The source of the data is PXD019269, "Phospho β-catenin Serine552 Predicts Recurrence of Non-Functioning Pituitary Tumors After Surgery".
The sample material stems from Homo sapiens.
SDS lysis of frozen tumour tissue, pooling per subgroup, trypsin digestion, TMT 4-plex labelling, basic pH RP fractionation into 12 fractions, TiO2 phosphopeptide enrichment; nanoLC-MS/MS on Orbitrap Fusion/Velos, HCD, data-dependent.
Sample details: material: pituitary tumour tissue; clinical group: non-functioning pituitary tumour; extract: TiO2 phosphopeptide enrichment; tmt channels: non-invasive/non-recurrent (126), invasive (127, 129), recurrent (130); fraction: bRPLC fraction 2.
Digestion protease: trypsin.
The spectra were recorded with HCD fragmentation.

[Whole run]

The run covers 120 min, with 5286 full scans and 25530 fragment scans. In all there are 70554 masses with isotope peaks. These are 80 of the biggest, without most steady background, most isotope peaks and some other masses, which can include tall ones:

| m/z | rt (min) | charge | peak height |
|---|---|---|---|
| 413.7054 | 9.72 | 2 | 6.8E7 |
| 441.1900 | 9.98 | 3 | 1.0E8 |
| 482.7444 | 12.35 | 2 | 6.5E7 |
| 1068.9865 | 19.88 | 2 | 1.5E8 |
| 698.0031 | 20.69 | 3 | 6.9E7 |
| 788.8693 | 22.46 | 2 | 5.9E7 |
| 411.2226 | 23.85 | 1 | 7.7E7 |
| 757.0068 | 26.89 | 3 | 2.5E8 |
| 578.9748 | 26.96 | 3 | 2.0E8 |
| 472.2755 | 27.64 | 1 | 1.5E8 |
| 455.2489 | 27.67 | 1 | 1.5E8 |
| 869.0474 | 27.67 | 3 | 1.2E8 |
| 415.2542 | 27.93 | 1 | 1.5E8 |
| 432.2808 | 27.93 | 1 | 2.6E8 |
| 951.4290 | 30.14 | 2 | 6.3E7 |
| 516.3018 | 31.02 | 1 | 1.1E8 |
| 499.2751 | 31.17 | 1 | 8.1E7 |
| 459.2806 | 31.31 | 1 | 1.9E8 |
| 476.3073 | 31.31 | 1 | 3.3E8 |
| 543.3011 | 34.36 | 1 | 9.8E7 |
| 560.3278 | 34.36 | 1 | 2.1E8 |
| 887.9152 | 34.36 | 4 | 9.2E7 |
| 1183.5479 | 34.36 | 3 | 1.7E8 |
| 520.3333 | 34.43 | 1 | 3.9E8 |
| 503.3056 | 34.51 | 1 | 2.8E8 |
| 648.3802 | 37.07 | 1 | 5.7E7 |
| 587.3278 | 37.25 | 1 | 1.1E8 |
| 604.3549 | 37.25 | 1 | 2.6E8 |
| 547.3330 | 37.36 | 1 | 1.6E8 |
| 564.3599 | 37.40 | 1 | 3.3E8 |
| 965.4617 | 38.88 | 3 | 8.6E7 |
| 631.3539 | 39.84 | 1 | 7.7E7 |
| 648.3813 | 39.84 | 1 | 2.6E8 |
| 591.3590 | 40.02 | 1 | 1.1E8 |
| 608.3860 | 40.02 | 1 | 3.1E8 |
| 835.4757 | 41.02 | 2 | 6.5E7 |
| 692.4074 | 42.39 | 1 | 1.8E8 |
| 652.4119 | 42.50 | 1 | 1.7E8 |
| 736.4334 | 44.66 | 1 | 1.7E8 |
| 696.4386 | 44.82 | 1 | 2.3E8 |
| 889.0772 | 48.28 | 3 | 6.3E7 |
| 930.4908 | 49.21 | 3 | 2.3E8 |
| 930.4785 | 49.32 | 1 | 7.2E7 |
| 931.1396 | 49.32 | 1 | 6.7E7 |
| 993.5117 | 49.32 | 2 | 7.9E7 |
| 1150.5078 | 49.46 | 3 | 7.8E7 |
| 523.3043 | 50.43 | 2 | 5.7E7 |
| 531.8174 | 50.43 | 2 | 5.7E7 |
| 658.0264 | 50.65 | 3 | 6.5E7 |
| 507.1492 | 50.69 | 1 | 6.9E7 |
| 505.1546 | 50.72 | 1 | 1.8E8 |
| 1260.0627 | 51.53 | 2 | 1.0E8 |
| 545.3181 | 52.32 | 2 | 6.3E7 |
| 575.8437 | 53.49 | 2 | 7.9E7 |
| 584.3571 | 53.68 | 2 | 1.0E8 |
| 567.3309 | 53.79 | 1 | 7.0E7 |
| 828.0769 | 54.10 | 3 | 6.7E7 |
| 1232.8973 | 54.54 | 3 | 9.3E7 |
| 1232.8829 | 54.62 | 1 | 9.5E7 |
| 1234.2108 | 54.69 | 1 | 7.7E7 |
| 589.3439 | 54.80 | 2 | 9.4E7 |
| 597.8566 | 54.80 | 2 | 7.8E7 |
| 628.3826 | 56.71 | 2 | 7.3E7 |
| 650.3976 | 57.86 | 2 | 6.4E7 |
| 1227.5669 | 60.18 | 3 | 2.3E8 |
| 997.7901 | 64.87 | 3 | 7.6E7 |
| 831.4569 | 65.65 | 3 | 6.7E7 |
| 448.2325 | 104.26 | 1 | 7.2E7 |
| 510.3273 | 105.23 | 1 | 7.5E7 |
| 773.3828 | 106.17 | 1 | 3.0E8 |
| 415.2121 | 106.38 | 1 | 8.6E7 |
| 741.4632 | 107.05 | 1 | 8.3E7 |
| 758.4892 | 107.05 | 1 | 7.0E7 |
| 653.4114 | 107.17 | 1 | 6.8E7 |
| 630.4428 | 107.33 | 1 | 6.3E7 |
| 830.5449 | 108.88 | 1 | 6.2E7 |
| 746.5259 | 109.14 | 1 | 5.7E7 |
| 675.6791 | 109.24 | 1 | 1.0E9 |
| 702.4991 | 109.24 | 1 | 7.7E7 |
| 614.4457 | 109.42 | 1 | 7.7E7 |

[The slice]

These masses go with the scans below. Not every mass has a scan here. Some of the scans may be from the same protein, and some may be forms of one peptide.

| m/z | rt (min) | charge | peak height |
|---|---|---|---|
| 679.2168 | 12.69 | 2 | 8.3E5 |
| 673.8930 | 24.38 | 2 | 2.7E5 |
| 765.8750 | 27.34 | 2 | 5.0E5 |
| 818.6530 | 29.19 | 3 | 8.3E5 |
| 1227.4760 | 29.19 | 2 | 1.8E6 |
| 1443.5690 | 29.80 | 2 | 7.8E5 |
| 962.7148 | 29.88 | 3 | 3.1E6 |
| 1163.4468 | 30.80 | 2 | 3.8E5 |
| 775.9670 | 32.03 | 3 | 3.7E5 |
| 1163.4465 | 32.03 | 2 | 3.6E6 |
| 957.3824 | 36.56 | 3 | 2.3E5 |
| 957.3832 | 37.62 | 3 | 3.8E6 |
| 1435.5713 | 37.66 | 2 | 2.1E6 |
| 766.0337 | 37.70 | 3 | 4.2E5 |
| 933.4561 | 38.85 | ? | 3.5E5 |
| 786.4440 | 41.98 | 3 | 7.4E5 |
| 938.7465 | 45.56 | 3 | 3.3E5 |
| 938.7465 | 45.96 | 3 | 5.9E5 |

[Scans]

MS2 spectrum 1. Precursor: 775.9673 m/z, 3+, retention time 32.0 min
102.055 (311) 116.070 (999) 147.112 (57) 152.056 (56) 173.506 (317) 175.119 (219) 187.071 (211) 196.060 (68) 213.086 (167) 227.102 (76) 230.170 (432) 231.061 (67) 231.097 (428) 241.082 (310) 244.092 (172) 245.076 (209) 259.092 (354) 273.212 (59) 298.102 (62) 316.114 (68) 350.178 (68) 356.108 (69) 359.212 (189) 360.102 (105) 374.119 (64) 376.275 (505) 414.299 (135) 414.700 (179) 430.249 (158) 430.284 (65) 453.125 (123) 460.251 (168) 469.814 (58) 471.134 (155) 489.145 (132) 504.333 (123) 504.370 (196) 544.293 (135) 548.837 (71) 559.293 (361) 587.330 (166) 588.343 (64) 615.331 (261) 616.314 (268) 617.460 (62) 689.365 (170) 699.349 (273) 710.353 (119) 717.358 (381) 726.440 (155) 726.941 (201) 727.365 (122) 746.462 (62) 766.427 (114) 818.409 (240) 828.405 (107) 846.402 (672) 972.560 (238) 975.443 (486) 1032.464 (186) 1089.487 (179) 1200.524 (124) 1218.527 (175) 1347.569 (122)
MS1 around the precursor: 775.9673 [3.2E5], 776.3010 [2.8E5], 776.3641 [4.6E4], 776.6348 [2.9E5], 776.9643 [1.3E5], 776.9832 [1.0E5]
Ranked matches:
#1 [TMT6plex]-EAEGTEEGGEEEDDEEMDP, 99%
From: Neurosecretory protein VGF (VGF, O15240)
Assigned peaks:
m/z 116.070: y1
m/z 846.402: b6
m/z 975.443: b7
m/z 230.170: tag ion
m/z 231.097: y2
m/z 717.358: b5
m/z 559.293: b3
m/z 259.092: internal EE
m/z 102.055: imm E
m/z 241.082: internal EE-H2O
m/z 699.349: b5-H2O
m/z 616.314: b4
m/z 818.409: a6
m/z 187.071: internal EG
m/z 245.076: internal ED
m/z 359.212: b1
m/z 1032.464: b8
m/z 1089.487: b9
m/z 1218.527: b10
m/z 244.092: internal EGG
m/z 689.365: a5
m/z 213.086: y2-H2O
m/z 430.249: b2
m/z 489.145: internal EEDD
m/z 1200.524: b10-H2O
m/z 1347.569: b11
m/z 360.102: internal EDD
m/z 356.108: internal EED-H2O
m/z 316.114: internal EEG
m/z 231.061: internal DD
m/z 374.119: internal EED
m/z 298.102: internal EEG-H2O

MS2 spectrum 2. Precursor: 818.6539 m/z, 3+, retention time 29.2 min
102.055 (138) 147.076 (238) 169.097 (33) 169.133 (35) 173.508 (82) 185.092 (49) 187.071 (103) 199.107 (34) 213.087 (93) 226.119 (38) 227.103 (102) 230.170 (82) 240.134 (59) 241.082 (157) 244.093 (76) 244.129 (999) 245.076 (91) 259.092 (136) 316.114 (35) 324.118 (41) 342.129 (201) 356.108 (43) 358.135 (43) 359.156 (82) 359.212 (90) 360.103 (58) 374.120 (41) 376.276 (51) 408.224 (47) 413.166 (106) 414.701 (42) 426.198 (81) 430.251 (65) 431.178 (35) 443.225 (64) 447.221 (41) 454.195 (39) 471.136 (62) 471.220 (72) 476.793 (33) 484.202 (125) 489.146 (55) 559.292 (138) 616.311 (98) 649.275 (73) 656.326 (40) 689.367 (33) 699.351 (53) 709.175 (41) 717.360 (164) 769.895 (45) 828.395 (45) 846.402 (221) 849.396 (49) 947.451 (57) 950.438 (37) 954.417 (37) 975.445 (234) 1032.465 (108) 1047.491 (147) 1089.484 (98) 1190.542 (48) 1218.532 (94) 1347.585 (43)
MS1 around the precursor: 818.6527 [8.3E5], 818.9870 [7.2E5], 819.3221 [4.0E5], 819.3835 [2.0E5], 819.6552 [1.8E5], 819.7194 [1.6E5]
Compared with scan 1, the neutral mass is about 128.06 Da heavier. Shared peaks include scan 1's b4, b5, b6, b7, b8, b9, b10 and b11. Moved by the same mass: that scan's y1 to 244.129 (y2 here), y2 to 359.156 (y3 here).
Ranked matches:
#1 [TMT6plex]-EAEGTEEGGEEEDDEEMDPQ, 99%
From: Neurosecretory protein VGF (VGF, O15240)
Assigned peaks:
m/z 244.129: y2
m/z 147.076: y1
m/z 975.445: b7
m/z 846.402: b6
m/z 342.129: y3-NH3
m/z 717.360: b5
m/z 241.082: internal EE-H2O
m/z 559.292: b3
m/z 102.055: imm E
m/z 259.092: internal EE
m/z 1032.465: b8
m/z 187.071: internal EG
m/z 227.103: y2-NH3
m/z 616.311: b4
m/z 1089.484: b9
m/z 1218.532: b10
m/z 213.087: internal DP
m/z 245.076: internal ED
m/z 359.212: b1
m/z 359.156: y3
m/z 230.170: tag ion
m/z 244.093: internal EGG
m/z 430.251: b2
m/z 360.103: internal EDD
m/z 947.451: a7
m/z 489.146: internal EEDD
m/z 699.351: b5-H2O
m/z 185.092: internal DP-CO
m/z 1190.542: a10
m/z 828.395: b6-H2O
m/z 356.108: internal EED-H2O
m/z 1347.585: b11
m/z 374.120: internal EED
m/z 226.119: y2-H2O
m/z 316.114: internal EEG
m/z 689.367: a5

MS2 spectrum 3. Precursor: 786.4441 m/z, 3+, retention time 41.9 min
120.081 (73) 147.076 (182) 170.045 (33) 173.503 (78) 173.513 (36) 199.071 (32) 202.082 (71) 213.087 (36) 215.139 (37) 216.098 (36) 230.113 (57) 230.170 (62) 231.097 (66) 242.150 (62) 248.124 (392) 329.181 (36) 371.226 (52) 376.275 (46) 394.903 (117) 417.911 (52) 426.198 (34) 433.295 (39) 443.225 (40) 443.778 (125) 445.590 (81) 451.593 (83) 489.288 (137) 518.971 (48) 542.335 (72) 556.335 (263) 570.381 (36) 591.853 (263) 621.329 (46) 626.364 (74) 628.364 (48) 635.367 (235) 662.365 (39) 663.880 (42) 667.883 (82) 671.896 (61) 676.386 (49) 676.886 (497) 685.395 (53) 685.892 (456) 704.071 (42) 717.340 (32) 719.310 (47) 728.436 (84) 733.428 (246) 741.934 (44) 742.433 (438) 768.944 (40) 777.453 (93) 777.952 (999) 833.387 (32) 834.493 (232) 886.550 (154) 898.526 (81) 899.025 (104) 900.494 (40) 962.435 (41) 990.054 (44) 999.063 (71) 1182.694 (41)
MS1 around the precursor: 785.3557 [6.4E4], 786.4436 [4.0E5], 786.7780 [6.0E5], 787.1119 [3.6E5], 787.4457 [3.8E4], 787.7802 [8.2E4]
Ranked matches:
#1 [TMT6plex]-K[TMT6plex]GAGNPQASTLALQSNITQ, 99%
From: Treacle protein (TCOF1, Q13428)
Assigned peaks:
m/z 777.952: b12++
m/z 676.886: b10-H2O++
m/z 685.892: b10++
m/z 742.433: b11++
m/z 248.124: y2
m/z 556.335: b7++
m/z 591.853: b8++
m/z 733.428: b11-H2O++
m/z 635.367: b9++
m/z 834.493: b13++
m/z 147.076: y1
m/z 886.550: b5
m/z 443.778: b5++
m/z 899.025: b14++ M+1
m/z 898.526: b14++
m/z 626.364: b9-H2O++
m/z 999.063: b16++
m/z 202.082: internal SN
m/z 231.097: y2-NH3
m/z 230.170: tag ion
m/z 242.150: internal LQ
m/z 230.113: y2-H2O
m/z 990.054: b16-H2O++
m/z 1182.694: b8
m/z 443.225: internal LQSN
m/z 768.944: b12-H2O++
m/z 215.139: internal TL
m/z 216.098: internal QS
m/z 329.181: internal LQS

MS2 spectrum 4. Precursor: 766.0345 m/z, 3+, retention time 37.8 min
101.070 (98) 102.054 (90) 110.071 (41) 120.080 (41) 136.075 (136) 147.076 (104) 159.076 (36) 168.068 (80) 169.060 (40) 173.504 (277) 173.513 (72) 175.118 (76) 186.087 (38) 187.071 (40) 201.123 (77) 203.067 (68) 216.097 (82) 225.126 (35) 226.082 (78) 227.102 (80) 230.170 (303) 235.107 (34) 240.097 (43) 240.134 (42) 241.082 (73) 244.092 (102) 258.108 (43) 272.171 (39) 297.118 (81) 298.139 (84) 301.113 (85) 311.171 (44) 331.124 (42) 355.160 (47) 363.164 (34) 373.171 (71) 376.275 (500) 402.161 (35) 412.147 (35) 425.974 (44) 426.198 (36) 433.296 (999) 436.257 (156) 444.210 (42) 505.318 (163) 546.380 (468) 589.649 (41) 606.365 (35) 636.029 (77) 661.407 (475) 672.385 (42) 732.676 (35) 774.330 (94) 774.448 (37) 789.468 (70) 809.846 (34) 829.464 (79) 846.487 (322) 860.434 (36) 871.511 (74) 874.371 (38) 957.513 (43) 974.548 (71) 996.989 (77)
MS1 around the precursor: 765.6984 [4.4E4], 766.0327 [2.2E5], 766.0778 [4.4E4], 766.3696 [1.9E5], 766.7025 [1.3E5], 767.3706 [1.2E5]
Ranked matches:
#1 DSLGAYASQDANEQGQDLGK[TMT6plex], 99%
From: 182 kDa tankyrase-1-binding protein (TNKS1BP1, Q9C0C2)
Assigned peaks:
m/z 433.296: y2
m/z 376.275: y1
m/z 661.407: y4
m/z 546.380: y3
m/z 846.487: y6
m/z 230.170: tag ion
m/z 136.075: imm Y
m/z 244.092: internal QD
m/z 101.070: imm Q
m/z 102.054: imm E
m/z 301.113: internal DAN
m/z 298.139: b3-H2O
m/z 216.097: internal SQ
m/z 829.464: y6-NH3
m/z 201.123: internal SL
m/z 373.171: b4
m/z 974.548: y7
m/z 789.468: y5
m/z 203.067: b2
m/z 355.160: b4-H2O
m/z 240.097: internal EQ-H2O
m/z 258.108: internal EQ
m/z 957.513: y7-NH3
m/z 444.210: b5
m/z 331.124: internal SQD
m/z 187.071: internal DA
m/z 186.087: internal AN
m/z 159.076: internal AS
m/z 426.198: b5-H2O
m/z 402.161: internal ASQD
m/z 363.164: internal GAYA
m/z 235.107: internal AY

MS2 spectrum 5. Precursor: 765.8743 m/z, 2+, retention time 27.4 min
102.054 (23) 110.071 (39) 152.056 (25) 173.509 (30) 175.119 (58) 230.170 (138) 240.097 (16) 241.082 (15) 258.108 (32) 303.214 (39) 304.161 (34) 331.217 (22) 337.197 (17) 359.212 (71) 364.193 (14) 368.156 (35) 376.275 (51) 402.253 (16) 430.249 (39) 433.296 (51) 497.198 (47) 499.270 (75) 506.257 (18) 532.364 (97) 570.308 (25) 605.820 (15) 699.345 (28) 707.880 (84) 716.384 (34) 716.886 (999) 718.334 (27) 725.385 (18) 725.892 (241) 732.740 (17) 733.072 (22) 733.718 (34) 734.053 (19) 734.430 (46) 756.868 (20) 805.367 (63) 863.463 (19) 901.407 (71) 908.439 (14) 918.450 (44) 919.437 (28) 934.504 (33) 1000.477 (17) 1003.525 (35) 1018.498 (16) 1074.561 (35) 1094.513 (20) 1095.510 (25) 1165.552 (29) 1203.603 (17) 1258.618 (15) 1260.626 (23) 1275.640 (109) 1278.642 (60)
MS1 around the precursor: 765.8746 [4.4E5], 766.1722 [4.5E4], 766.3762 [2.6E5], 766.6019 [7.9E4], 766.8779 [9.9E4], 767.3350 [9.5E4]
Ranked matches:
#1 [TMT6plex]-EAS[Phospho]AESDVGK[TMT6plex], 99%
From: Protein ITPRID2 (ITPRID2, P28290)
Assigned peaks:
m/z 716.886: parent-H3PO4++
m/z 230.170: tag ion
m/z 532.364: y3
m/z 499.270: b3-H3PO4
m/z 359.212: b1
m/z 901.407: b7-H3PO4
m/z 433.296: y2
m/z 376.275: y1
m/z 734.430: y5
m/z 430.249: b2
m/z 1074.561: y9-H3PO4
m/z 1003.525: y8-H3PO4
m/z 934.504: y7
m/z 699.345: b5-H3PO4
m/z 570.308: b4-H3PO4
m/z 102.054: imm E
m/z 331.217: a1
m/z 756.868: parent-H2O++
m/z 863.463: y6
m/z 1000.477: b8-H3PO4
m/z 402.253: a2

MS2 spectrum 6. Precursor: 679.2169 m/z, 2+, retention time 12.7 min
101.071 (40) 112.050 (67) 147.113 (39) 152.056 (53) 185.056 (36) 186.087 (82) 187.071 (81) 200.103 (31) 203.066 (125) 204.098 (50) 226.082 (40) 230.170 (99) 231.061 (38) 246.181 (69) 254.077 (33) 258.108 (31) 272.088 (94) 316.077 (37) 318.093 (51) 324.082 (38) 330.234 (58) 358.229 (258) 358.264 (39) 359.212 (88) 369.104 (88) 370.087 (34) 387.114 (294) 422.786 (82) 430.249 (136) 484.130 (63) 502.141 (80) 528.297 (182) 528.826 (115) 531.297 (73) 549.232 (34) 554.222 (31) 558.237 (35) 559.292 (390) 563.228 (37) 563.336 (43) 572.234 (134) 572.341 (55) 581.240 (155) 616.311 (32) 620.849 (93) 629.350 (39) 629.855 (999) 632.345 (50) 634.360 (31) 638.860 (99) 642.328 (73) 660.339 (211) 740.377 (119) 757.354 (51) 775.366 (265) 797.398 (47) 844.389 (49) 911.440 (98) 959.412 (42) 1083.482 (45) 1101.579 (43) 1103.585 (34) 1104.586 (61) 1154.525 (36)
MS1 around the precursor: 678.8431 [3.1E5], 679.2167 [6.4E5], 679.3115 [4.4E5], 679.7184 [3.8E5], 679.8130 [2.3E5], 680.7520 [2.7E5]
Ranked matches:
#1 [TMT6plex]-EAETDS[Phospho]DS[Phospho]D, 99%
From: U5 small nuclear ribonucleoprotein 200 kDa helicase (SNRNP200, O75643)
Assigned peaks:
m/z 559.292: b3
m/z 775.366: b5
m/z 660.339: b4
m/z 430.249: b2
m/z 203.066: y2-H3PO4
m/z 230.170: tag ion
m/z 359.212: b1
m/z 642.328: b4-H2O
m/z 531.297: a3
m/z 318.093: y3-H3PO4
m/z 757.354: b5-H2O
m/z 632.345: a4
m/z 844.389: b6-H3PO4
m/z 959.412: b7-H3PO4

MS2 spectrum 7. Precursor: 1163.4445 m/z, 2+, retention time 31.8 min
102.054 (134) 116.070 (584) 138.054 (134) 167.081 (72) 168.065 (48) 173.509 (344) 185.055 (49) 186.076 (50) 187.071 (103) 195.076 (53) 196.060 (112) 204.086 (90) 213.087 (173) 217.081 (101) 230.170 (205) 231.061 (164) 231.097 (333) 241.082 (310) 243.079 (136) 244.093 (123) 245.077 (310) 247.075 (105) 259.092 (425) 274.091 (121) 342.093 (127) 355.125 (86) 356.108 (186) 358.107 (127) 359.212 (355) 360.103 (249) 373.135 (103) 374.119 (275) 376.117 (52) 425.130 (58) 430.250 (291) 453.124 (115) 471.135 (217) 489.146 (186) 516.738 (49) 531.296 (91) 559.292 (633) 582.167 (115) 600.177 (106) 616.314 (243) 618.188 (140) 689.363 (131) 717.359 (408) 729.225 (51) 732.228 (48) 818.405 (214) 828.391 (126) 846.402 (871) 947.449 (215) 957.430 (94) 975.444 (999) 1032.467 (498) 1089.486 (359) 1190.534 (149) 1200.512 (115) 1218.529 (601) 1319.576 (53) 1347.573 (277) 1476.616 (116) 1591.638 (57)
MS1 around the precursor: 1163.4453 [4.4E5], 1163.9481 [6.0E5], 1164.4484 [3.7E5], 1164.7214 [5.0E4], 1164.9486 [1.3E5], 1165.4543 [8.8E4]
The same neutral mass as scan 1, at another charge and at about the same time. Recurring here: that scan's b6, b7, b8, b9, b10, b11, y1 and y2.
Ranked matches:
#1 [TMT6plex]-EAEGTEEGGEEEDDEEMDP, 99%
From: Neurosecretory protein VGF (VGF, O15240)
Assigned peaks:
m/z 975.444: b7
m/z 846.402: b6
m/z 559.292: b3
m/z 1218.529: b10
m/z 116.070: y1
m/z 1032.467: b8
m/z 259.092: internal EE
m/z 717.359: b5
m/z 1089.486: b9
m/z 359.212: b1
m/z 231.097: y2
m/z 245.077: internal ED
m/z 241.082: internal EE-H2O
m/z 430.250: b2
m/z 1347.573: b11
m/z 374.119: internal EED
m/z 360.103: internal EDD
m/z 616.314: b4
m/z 947.449: a7
m/z 818.405: a6
m/z 230.170: tag ion
m/z 489.146: internal EEDD
m/z 356.108: internal EED-H2O
m/z 213.087: y2-H2O
m/z 231.061: internal DD
m/z 1190.534: a10
m/z 102.054: imm E
m/z 689.363: a5
m/z 358.107: internal EMD-H2O
m/z 342.093: internal EDD-H2O
m/z 828.391: b6-H2O
m/z 244.093: internal EGG
m/z 1476.616: b12
m/z 1200.512: b10-H2O
m/z 247.075: internal MD
m/z 187.071: internal EG
m/z 373.135: internal EEGG
m/z 217.081: internal ED-CO
m/z 957.430: b7-H2O
m/z 531.296: a3
m/z 1591.638: b13
m/z 1319.576: a11
m/z 376.117: internal EMD

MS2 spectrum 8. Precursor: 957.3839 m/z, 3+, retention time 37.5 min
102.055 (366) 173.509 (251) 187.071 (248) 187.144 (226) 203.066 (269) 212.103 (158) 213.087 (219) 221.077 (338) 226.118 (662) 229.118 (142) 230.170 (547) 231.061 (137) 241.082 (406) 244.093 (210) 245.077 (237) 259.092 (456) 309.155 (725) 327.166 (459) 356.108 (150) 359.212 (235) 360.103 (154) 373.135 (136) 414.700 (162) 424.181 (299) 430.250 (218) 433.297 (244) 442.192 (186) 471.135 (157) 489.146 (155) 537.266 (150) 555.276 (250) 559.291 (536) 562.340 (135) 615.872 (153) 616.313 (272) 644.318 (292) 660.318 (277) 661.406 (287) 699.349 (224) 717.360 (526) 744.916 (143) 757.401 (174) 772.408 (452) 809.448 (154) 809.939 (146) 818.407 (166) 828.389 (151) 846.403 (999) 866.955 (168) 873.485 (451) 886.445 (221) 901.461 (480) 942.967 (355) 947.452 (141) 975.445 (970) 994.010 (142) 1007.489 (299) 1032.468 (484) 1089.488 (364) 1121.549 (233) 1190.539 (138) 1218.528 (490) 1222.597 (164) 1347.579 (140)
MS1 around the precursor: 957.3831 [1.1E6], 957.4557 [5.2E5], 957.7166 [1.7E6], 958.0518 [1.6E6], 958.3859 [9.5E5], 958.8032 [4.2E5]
Against scan 2, the neutral mass is about 416.19 Da heavier. Shared peaks include scan 2's b4, b5, b6, b7, b8, b9, b10 and b11. Shifted by that mass: that scan's y2 to 660.318 (y6 here).
Ranked matches:
#1 [TMT6plex]-EAEGTEEGGEEEDDEEMDPQTIDS, 99%
From: Neurosecretory protein VGF (VGF, O15240)
Assigned peaks:
m/z 846.403: b6
m/z 975.445: b7
m/z 309.155: internal PQT-H2O
m/z 230.170: tag ion
m/z 559.291: b3
m/z 717.360: b5
m/z 1218.528: b10
m/z 1032.468: b8
m/z 327.166: internal PQT
m/z 102.055: imm E
m/z 1089.488: b9
m/z 221.077: y2
m/z 660.318: y6
m/z 616.313: b4
m/z 203.066: y2-H2O
m/z 555.276: internal PQTID
m/z 359.212: b1
m/z 699.349: b5-H2O
m/z 430.250: b2
m/z 244.093: internal EGG
m/z 442.192: internal DPQT
m/z 818.407: a6
m/z 489.146: internal EEDD
m/z 360.103: internal EDD
m/z 828.389: b6-H2O
m/z 947.452: a7
m/z 1347.579: b11
m/z 1190.539: a10
m/z 373.135: internal EEGG

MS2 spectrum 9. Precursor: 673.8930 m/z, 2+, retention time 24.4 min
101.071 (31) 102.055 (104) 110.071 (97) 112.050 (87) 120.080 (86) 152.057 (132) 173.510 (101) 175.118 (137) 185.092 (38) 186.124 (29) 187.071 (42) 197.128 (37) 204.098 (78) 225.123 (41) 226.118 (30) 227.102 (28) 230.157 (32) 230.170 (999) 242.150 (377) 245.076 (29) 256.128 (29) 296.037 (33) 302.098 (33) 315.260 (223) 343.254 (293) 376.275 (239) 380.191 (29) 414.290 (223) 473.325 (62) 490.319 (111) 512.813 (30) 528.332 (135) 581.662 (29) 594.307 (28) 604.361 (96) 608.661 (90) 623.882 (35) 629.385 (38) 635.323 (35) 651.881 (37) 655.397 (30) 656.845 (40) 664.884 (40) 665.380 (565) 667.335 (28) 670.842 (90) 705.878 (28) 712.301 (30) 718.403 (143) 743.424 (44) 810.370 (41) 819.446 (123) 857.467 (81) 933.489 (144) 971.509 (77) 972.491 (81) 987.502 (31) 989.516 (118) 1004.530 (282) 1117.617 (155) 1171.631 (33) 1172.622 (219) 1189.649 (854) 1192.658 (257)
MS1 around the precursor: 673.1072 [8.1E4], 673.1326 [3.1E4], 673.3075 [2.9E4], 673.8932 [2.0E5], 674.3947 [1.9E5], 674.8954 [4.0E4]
Ranked matches:
#1 [TMT6plex]-LANTNNNK[TMT6plex], 99%
From: Outer dynein arm-docking complex subunit 2 (ODAD2, Q5T2S8)
Assigned peaks:
m/z 230.170: tag ion
m/z 665.380: parent-NH3++
m/z 343.254: b1
m/z 1004.530: y7
m/z 376.275: y1
m/z 315.260: a1
m/z 414.290: b2
m/z 933.489: y6
m/z 718.403: y4
m/z 528.332: b3
m/z 819.446: y5
m/z 490.319: y2
m/z 604.361: y3
m/z 857.467: b6
m/z 971.509: b7
m/z 743.424: b5
m/z 664.884: parent-H2O++
m/z 629.385: b4
m/z 987.502: y7-NH3

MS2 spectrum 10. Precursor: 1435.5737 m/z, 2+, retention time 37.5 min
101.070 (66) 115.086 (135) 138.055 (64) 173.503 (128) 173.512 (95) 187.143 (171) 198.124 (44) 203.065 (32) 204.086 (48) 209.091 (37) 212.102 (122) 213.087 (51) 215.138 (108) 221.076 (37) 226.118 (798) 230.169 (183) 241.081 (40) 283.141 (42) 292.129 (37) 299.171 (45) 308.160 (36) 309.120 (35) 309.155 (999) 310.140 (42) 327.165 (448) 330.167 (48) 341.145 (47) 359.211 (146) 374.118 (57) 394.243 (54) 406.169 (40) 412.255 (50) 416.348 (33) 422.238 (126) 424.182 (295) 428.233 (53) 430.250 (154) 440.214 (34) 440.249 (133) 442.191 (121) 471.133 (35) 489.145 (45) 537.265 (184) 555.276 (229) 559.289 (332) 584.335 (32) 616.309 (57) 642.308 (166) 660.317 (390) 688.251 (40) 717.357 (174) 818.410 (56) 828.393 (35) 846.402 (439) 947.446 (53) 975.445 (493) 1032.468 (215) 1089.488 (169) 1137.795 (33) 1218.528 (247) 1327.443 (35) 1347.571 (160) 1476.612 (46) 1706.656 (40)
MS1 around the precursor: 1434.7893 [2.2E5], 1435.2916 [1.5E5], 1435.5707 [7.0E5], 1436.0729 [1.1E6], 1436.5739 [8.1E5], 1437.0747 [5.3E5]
The same neutral mass as scan 8, at another charge and at about the same time. Shared peaks include scan 8's b6, b7, b8, b9, b10, b11, y2 and y6.
Ranked matches:
#1 [TMT6plex]-EAEGTEEGGEEEDDEEMDPQTIDS, 99%
From: Neurosecretory protein VGF (VGF, O15240)
Assigned peaks:
m/z 309.155: internal PQT-H2O
m/z 975.445: b7
m/z 327.165: internal PQT
m/z 846.402: b6
m/z 660.317: y6
m/z 559.289: b3
m/z 1218.528: b10
m/z 555.276: internal PQTID
m/z 1032.468: b8
m/z 230.169: tag ion
m/z 717.357: b5
m/z 1089.488: b9
m/z 642.308: y6-H2O
m/z 1347.571: b11
m/z 430.250: b2
m/z 359.211: b1
m/z 440.249: internal PQTI
m/z 442.191: internal DPQT
m/z 101.070: imm Q
m/z 616.309: b4
m/z 374.118: internal EED
m/z 818.410: a6
m/z 947.446: a7
m/z 330.167: internal TID
m/z 341.145: internal DPQ
m/z 1476.612: b12
m/z 489.145: internal EEDD
m/z 1706.656: b14
m/z 221.076: y2
m/z 828.393: b6-H2O
m/z 203.065: y2-H2O

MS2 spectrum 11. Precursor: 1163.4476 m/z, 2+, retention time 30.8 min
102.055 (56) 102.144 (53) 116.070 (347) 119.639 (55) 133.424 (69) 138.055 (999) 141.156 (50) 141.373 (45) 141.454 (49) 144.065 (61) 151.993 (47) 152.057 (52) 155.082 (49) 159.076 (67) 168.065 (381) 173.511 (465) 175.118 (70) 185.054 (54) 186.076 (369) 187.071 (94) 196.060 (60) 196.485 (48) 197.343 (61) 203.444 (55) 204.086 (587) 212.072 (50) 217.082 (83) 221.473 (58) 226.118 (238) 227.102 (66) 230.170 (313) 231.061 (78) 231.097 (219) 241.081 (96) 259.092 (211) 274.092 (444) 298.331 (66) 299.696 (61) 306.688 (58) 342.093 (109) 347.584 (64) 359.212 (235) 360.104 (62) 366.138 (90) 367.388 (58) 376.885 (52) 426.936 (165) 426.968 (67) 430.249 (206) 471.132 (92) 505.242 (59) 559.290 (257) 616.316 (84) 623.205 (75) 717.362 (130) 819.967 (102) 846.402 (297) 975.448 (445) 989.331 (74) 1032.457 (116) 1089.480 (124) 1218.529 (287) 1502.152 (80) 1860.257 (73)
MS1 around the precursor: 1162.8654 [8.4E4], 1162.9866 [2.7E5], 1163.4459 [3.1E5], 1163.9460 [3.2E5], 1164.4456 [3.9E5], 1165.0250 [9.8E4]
The same neutral mass as scan 1, in a different charge state. The peaks in common include that scan's b5, b6, b7, b8, b9, b10, y1 and y2.
Ranked matches:
#1 [TMT6plex]-EAEGTEEGGEEEDDEEMDP, 99%
From: Neurosecretory protein VGF (VGF, O15240)
Assigned peaks:
m/z 975.448: b7
m/z 116.070: y1
m/z 230.170: tag ion
m/z 846.402: b6
m/z 1218.529: b10
m/z 559.290: b3
m/z 359.212: b1
m/z 231.097: y2
m/z 430.249: b2
m/z 717.362: b5
m/z 1089.480: b9
m/z 1032.457: b8
m/z 342.093: internal EDD-H2O
m/z 616.316: b4
m/z 360.104: internal EDD
m/z 102.055: imm E

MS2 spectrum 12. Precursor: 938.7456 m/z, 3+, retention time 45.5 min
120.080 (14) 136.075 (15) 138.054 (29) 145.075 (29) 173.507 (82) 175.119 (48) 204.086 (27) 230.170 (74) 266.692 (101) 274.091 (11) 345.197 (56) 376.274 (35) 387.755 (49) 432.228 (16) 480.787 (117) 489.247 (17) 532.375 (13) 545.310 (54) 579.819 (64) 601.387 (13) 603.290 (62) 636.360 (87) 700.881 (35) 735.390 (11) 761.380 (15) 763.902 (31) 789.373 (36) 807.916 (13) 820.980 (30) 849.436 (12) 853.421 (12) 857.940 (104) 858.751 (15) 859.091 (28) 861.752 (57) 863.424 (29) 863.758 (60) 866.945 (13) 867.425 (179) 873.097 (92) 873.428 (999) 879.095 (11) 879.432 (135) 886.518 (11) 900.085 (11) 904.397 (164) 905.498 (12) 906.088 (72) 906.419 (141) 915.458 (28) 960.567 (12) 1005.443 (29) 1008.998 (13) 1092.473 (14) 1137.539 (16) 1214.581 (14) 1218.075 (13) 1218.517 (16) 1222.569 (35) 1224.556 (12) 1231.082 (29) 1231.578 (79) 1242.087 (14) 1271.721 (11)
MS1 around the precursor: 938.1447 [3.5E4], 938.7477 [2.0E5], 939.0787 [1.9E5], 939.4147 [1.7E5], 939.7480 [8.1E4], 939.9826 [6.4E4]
Ranked matches:
#1 [TMT6plex]-DSGNWDTSGS[Phospho]ELS[Phospho]EGELEK[TMT6plex]R, 90%
#2 [TMT6plex]-DSGNWDTS[Phospho]GSELS[Phospho]EGELEK[TMT6plex]R, 10%
The doubt is over which residue is modified.
From: Pre-mRNA-processing factor 40 homolog A (PRPF40A, O75400)
Assigned peaks, assuming the first:
m/z 904.397: b6
m/z 906.419: parent-H3PO4+++ M+1
m/z 480.787: y6++
m/z 266.692: y2++
m/z 636.360: y9-H3PO4++
m/z 230.170: tag ion
m/z 906.088: parent-H3PO4+++
m/z 579.819: y8-H3PO4++
m/z 603.290: b4
m/z 345.197: b1
m/z 545.310: y7++
m/z 387.755: y4++
m/z 175.119: y1
m/z 789.373: b5
m/z 700.881: y10-H3PO4++
m/z 1005.443: b7
m/z 489.247: b3
m/z 1218.517: b10-H3PO4
m/z 432.228: b2
m/z 761.380: a5
m/z 1092.473: b8
m/z 532.375: y2
m/z 960.567: y6
m/z 1271.721: y9-H3PO4
m/z 886.518: y5-NH3

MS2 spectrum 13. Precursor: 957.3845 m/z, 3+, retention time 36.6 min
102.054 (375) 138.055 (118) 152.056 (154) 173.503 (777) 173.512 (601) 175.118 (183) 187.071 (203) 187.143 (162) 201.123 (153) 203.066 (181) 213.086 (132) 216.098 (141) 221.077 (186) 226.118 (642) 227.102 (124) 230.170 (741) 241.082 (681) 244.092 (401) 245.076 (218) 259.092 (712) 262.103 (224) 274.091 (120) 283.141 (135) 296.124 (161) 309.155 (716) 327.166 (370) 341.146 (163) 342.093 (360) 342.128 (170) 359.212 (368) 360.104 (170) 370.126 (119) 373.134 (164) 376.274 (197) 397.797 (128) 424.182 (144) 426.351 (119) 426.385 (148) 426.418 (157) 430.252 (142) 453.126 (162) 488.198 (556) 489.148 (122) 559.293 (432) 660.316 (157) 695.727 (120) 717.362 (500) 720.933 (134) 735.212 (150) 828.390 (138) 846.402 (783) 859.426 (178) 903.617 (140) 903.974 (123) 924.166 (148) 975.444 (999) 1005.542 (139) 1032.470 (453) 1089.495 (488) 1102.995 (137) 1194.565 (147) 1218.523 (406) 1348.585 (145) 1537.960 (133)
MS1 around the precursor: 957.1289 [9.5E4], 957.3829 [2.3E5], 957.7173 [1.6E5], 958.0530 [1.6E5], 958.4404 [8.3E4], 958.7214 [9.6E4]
Same neutral mass as scan 10, in a different charge state. Recurring here: that scan's b5, b6, b7, b8, b9, b10, y2 and y6.
Ranked matches:
#1 [TMT6plex]-EAEGTEEGGEEEDDEEMDPQTIDS, 90%
From: Neurosecretory protein VGF (VGF, O15240)
Assigned peaks:
m/z 975.444: b7
m/z 846.402: b6
m/z 230.170: tag ion
m/z 309.155: internal PQT-H2O
m/z 717.362: b5
m/z 1089.495: b9
m/z 1032.470: b8
m/z 559.293: b3
m/z 1218.523: b10
m/z 244.092: internal EGG
m/z 102.054: imm E
m/z 327.166: internal PQT
m/z 359.212: b1
m/z 342.093: internal EDD-H2O
m/z 221.077: y2
m/z 203.066: y2-H2O
m/z 360.104: internal EDD
m/z 373.134: internal EEGG
m/z 341.146: internal DPQ
m/z 660.316: y6
m/z 430.252: b2
m/z 828.390: b6-H2O
m/z 489.148: internal EEDD

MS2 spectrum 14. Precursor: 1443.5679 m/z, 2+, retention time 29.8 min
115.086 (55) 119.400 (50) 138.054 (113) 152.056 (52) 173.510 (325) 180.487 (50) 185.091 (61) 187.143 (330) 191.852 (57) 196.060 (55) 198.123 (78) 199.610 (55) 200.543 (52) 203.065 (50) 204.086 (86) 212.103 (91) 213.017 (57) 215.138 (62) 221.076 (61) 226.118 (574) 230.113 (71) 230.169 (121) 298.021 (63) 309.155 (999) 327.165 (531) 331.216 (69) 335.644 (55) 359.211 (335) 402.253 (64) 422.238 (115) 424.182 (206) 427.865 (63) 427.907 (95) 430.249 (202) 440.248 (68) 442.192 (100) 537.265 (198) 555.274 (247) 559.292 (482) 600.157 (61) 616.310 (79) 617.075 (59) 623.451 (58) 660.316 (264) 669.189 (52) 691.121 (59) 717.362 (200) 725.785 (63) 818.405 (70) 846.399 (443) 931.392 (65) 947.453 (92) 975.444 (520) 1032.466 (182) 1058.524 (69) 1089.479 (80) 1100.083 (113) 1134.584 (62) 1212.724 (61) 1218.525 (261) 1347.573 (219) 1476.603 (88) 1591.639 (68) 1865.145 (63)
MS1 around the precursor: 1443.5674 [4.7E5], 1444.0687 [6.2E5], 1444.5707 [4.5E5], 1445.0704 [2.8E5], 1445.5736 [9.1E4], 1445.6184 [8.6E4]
Relative to scan 10, this peptide measures about 15.99 Da heavier. Recurring here: that scan's b7, b8, b9, b10, b11, b12, y2 and y6.
Ranked matches:
#1 [TMT6plex]-EAEGTEEGGEEEDDEEM[Oxidation]DPQTIDS, 99%
From: Neurosecretory protein VGF (VGF, O15240)
Assigned peaks:
m/z 309.155: internal PQT-H2O
m/z 327.165: internal PQT
m/z 975.444: b7
m/z 559.292: b3
m/z 846.399: b6
m/z 359.211: b1
m/z 660.316: y6
m/z 1218.525: b10
m/z 555.274: internal PQTID
m/z 1347.573: b11
m/z 430.249: b2
m/z 717.362: b5
m/z 1032.466: b8
m/z 230.169: tag ion
m/z 442.192: internal DPQT
m/z 947.453: a7
m/z 1476.603: b12
m/z 1089.479: b9
m/z 616.310: b4
m/z 818.405: a6
m/z 331.216: a1
m/z 1591.639: b13
m/z 440.248: internal PQTI
m/z 402.253: a2
m/z 221.076: y2
m/z 203.065: y2-H2O

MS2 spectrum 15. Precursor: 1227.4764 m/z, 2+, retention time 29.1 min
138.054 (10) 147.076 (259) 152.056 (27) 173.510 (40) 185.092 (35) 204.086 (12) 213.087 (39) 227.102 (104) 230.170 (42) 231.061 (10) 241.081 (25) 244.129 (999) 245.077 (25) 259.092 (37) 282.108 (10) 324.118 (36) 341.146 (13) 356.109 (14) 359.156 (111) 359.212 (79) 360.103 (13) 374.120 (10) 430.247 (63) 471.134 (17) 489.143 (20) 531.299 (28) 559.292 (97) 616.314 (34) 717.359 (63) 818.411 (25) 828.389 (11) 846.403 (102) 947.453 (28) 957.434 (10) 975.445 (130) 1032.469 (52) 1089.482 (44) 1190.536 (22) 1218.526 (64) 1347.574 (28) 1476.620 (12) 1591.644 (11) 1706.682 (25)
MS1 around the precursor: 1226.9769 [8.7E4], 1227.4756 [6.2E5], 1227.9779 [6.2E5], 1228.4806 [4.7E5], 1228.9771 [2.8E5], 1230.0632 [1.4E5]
Same neutral mass as scan 2, in a different charge state and at about the same time. Shared peaks include scan 2's b7, b8, b9, b10, b11, y1, y2 and y3.
Ranked matches:
#1 [TMT6plex]-EAEGTEEGGEEEDDEEMDPQ, 99%
From: Neurosecretory protein VGF (VGF, O15240)
Assigned peaks:
m/z 244.129: y2
m/z 147.076: y1
m/z 975.445: b7
m/z 359.156: y3
m/z 227.102: y2-NH3
m/z 846.403: b6
m/z 559.292: b3
m/z 359.212: b1
m/z 1218.526: b10
m/z 430.247: b2
m/z 717.359: b5
m/z 1032.469: b8
m/z 1089.482: b9
m/z 230.170: tag ion
m/z 213.087: internal DP
m/z 259.092: internal EE
m/z 185.092: internal DP-CO
m/z 616.314: b4
m/z 531.299: a3
m/z 947.453: a7
m/z 1347.574: b11
m/z 245.077: internal ED
m/z 818.411: a6
m/z 1706.682: b14
m/z 241.081: internal EE-H2O
m/z 1190.536: a10
m/z 489.143: internal EEDD
m/z 356.109: internal EED-H2O
m/z 341.146: y3-H2O
m/z 360.103: internal EDD
m/z 1476.620: b12
m/z 828.389: b6-H2O
m/z 1591.644: b13
m/z 374.120: internal EED
m/z 957.434: b7-H2O
m/z 231.061: internal DD

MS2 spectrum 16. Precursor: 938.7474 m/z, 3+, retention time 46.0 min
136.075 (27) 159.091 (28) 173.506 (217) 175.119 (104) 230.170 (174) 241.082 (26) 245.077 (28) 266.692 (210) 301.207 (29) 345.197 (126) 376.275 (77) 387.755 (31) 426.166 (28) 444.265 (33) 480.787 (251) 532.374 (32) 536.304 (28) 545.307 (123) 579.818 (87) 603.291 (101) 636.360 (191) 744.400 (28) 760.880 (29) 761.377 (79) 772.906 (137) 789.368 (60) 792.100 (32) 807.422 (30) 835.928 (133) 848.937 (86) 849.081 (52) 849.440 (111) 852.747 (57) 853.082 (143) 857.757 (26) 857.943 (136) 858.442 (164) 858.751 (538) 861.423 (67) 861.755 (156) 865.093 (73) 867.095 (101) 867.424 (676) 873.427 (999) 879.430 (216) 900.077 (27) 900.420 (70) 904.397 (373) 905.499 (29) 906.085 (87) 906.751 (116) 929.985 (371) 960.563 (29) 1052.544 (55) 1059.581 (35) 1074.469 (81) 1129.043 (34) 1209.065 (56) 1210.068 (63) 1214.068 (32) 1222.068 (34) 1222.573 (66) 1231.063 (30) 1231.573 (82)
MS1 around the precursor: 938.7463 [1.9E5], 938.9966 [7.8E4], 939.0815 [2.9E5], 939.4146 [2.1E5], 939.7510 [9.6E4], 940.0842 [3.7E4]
Same precursor as scan 12. A modification may sit on another residue here, which would move the fragments between the two sites. Shared peaks include that scan's b6, y1, y2, y2++, y4++, y6, y6++ and y7++.
Ranked matches:
#1 [TMT6plex]-DSGNWDTS[Phospho]GSELS[Phospho]EGELEK[TMT6plex]R, 80%
#2 [TMT6plex]-DSGNWDT[Phospho]SGSELS[Phospho]EGELEK[TMT6plex]R, 15%
The doubt is over which residue is modified.
From: Pre-mRNA-processing factor 40 homolog A (PRPF40A, O75400)
Assigned peaks, assuming the first:
m/z 904.397: b6
m/z 480.787: y6++
m/z 266.692: y2++
m/z 636.360: y9-H3PO4++
m/z 230.170: tag ion
m/z 772.906: y12-H3PO4++
m/z 345.197: b1
m/z 545.307: y7++
m/z 175.119: y1
m/z 603.291: b4
m/z 579.818: y8-H3PO4++
m/z 906.085: parent-H3PO4+++
m/z 1074.469: b8-H3PO4
m/z 761.377: a5
m/z 789.368: b5
m/z 532.374: y2
m/z 387.755: y4++
m/z 960.563: y6
m/z 536.304: y7-H2O++
m/z 159.091: imm W
m/z 744.400: y11-H3PO4++

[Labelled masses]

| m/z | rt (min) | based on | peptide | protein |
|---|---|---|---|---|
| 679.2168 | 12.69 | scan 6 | [TMT6plex]-EAETDS[Phospho]DS[Phospho]D | SNRNP200 |
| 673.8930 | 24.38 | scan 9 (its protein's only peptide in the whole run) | [TMT6plex]-LANTNNNK[TMT6plex] | ODAD2 (rests on one peptide) |
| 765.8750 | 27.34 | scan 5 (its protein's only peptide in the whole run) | [TMT6plex]-EAS[Phospho]AESDVGK[TMT6plex] | ITPRID2 (rests on one peptide) |
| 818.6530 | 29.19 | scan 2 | [TMT6plex]-EAEGTEEGGEEEDDEEMDPQ | VGF |
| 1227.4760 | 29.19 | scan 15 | [TMT6plex]-EAEGTEEGGEEEDDEEMDPQ | VGF |
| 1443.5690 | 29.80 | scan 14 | [TMT6plex]-EAEGTEEGGEEEDDEEM[Oxidation]DPQTIDS | VGF |
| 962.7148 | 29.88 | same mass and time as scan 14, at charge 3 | [TMT6plex]-EAEGTEEGGEEEDDEEM[Oxidation]DPQTIDS | VGF |
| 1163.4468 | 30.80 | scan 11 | [TMT6plex]-EAEGTEEGGEEEDDEEMDP | VGF |
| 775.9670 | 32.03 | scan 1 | [TMT6plex]-EAEGTEEGGEEEDDEEMDP | VGF |
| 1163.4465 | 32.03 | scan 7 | [TMT6plex]-EAEGTEEGGEEEDDEEMDP | VGF |
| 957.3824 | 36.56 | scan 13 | [TMT6plex]-EAEGTEEGGEEEDDEEMDPQTIDS | VGF |
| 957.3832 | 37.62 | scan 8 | [TMT6plex]-EAEGTEEGGEEEDDEEMDPQTIDS | VGF |
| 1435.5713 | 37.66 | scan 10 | [TMT6plex]-EAEGTEEGGEEEDDEEMDPQTIDS | VGF |
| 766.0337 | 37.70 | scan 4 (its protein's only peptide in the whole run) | DSLGAYASQDANEQGQDLGK[TMT6plex] | TNKS1BP1 (rests on one peptide) |
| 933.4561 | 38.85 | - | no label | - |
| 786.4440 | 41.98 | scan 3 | [TMT6plex]-K[TMT6plex]GAGNPQASTLALQSNITQ | TCOF1 |
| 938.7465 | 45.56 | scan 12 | [TMT6plex]-DSGNWDTSGS[Phospho]ELS[Phospho]EGELEK[TMT6plex]R (site uncertain) | PRPF40A |
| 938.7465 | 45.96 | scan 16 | [TMT6plex]-DSGNWDTS[Phospho]GSELS[Phospho]EGELEK[TMT6plex]R (site uncertain) | PRPF40A |

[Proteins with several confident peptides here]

- Scans 1, 2, 7, 8, 10, 11, 13, 14 and 15: 3 peptides of Neurosecretory protein VGF (VGF, O15240). These scans cover residues 431-454 of its 615 residues.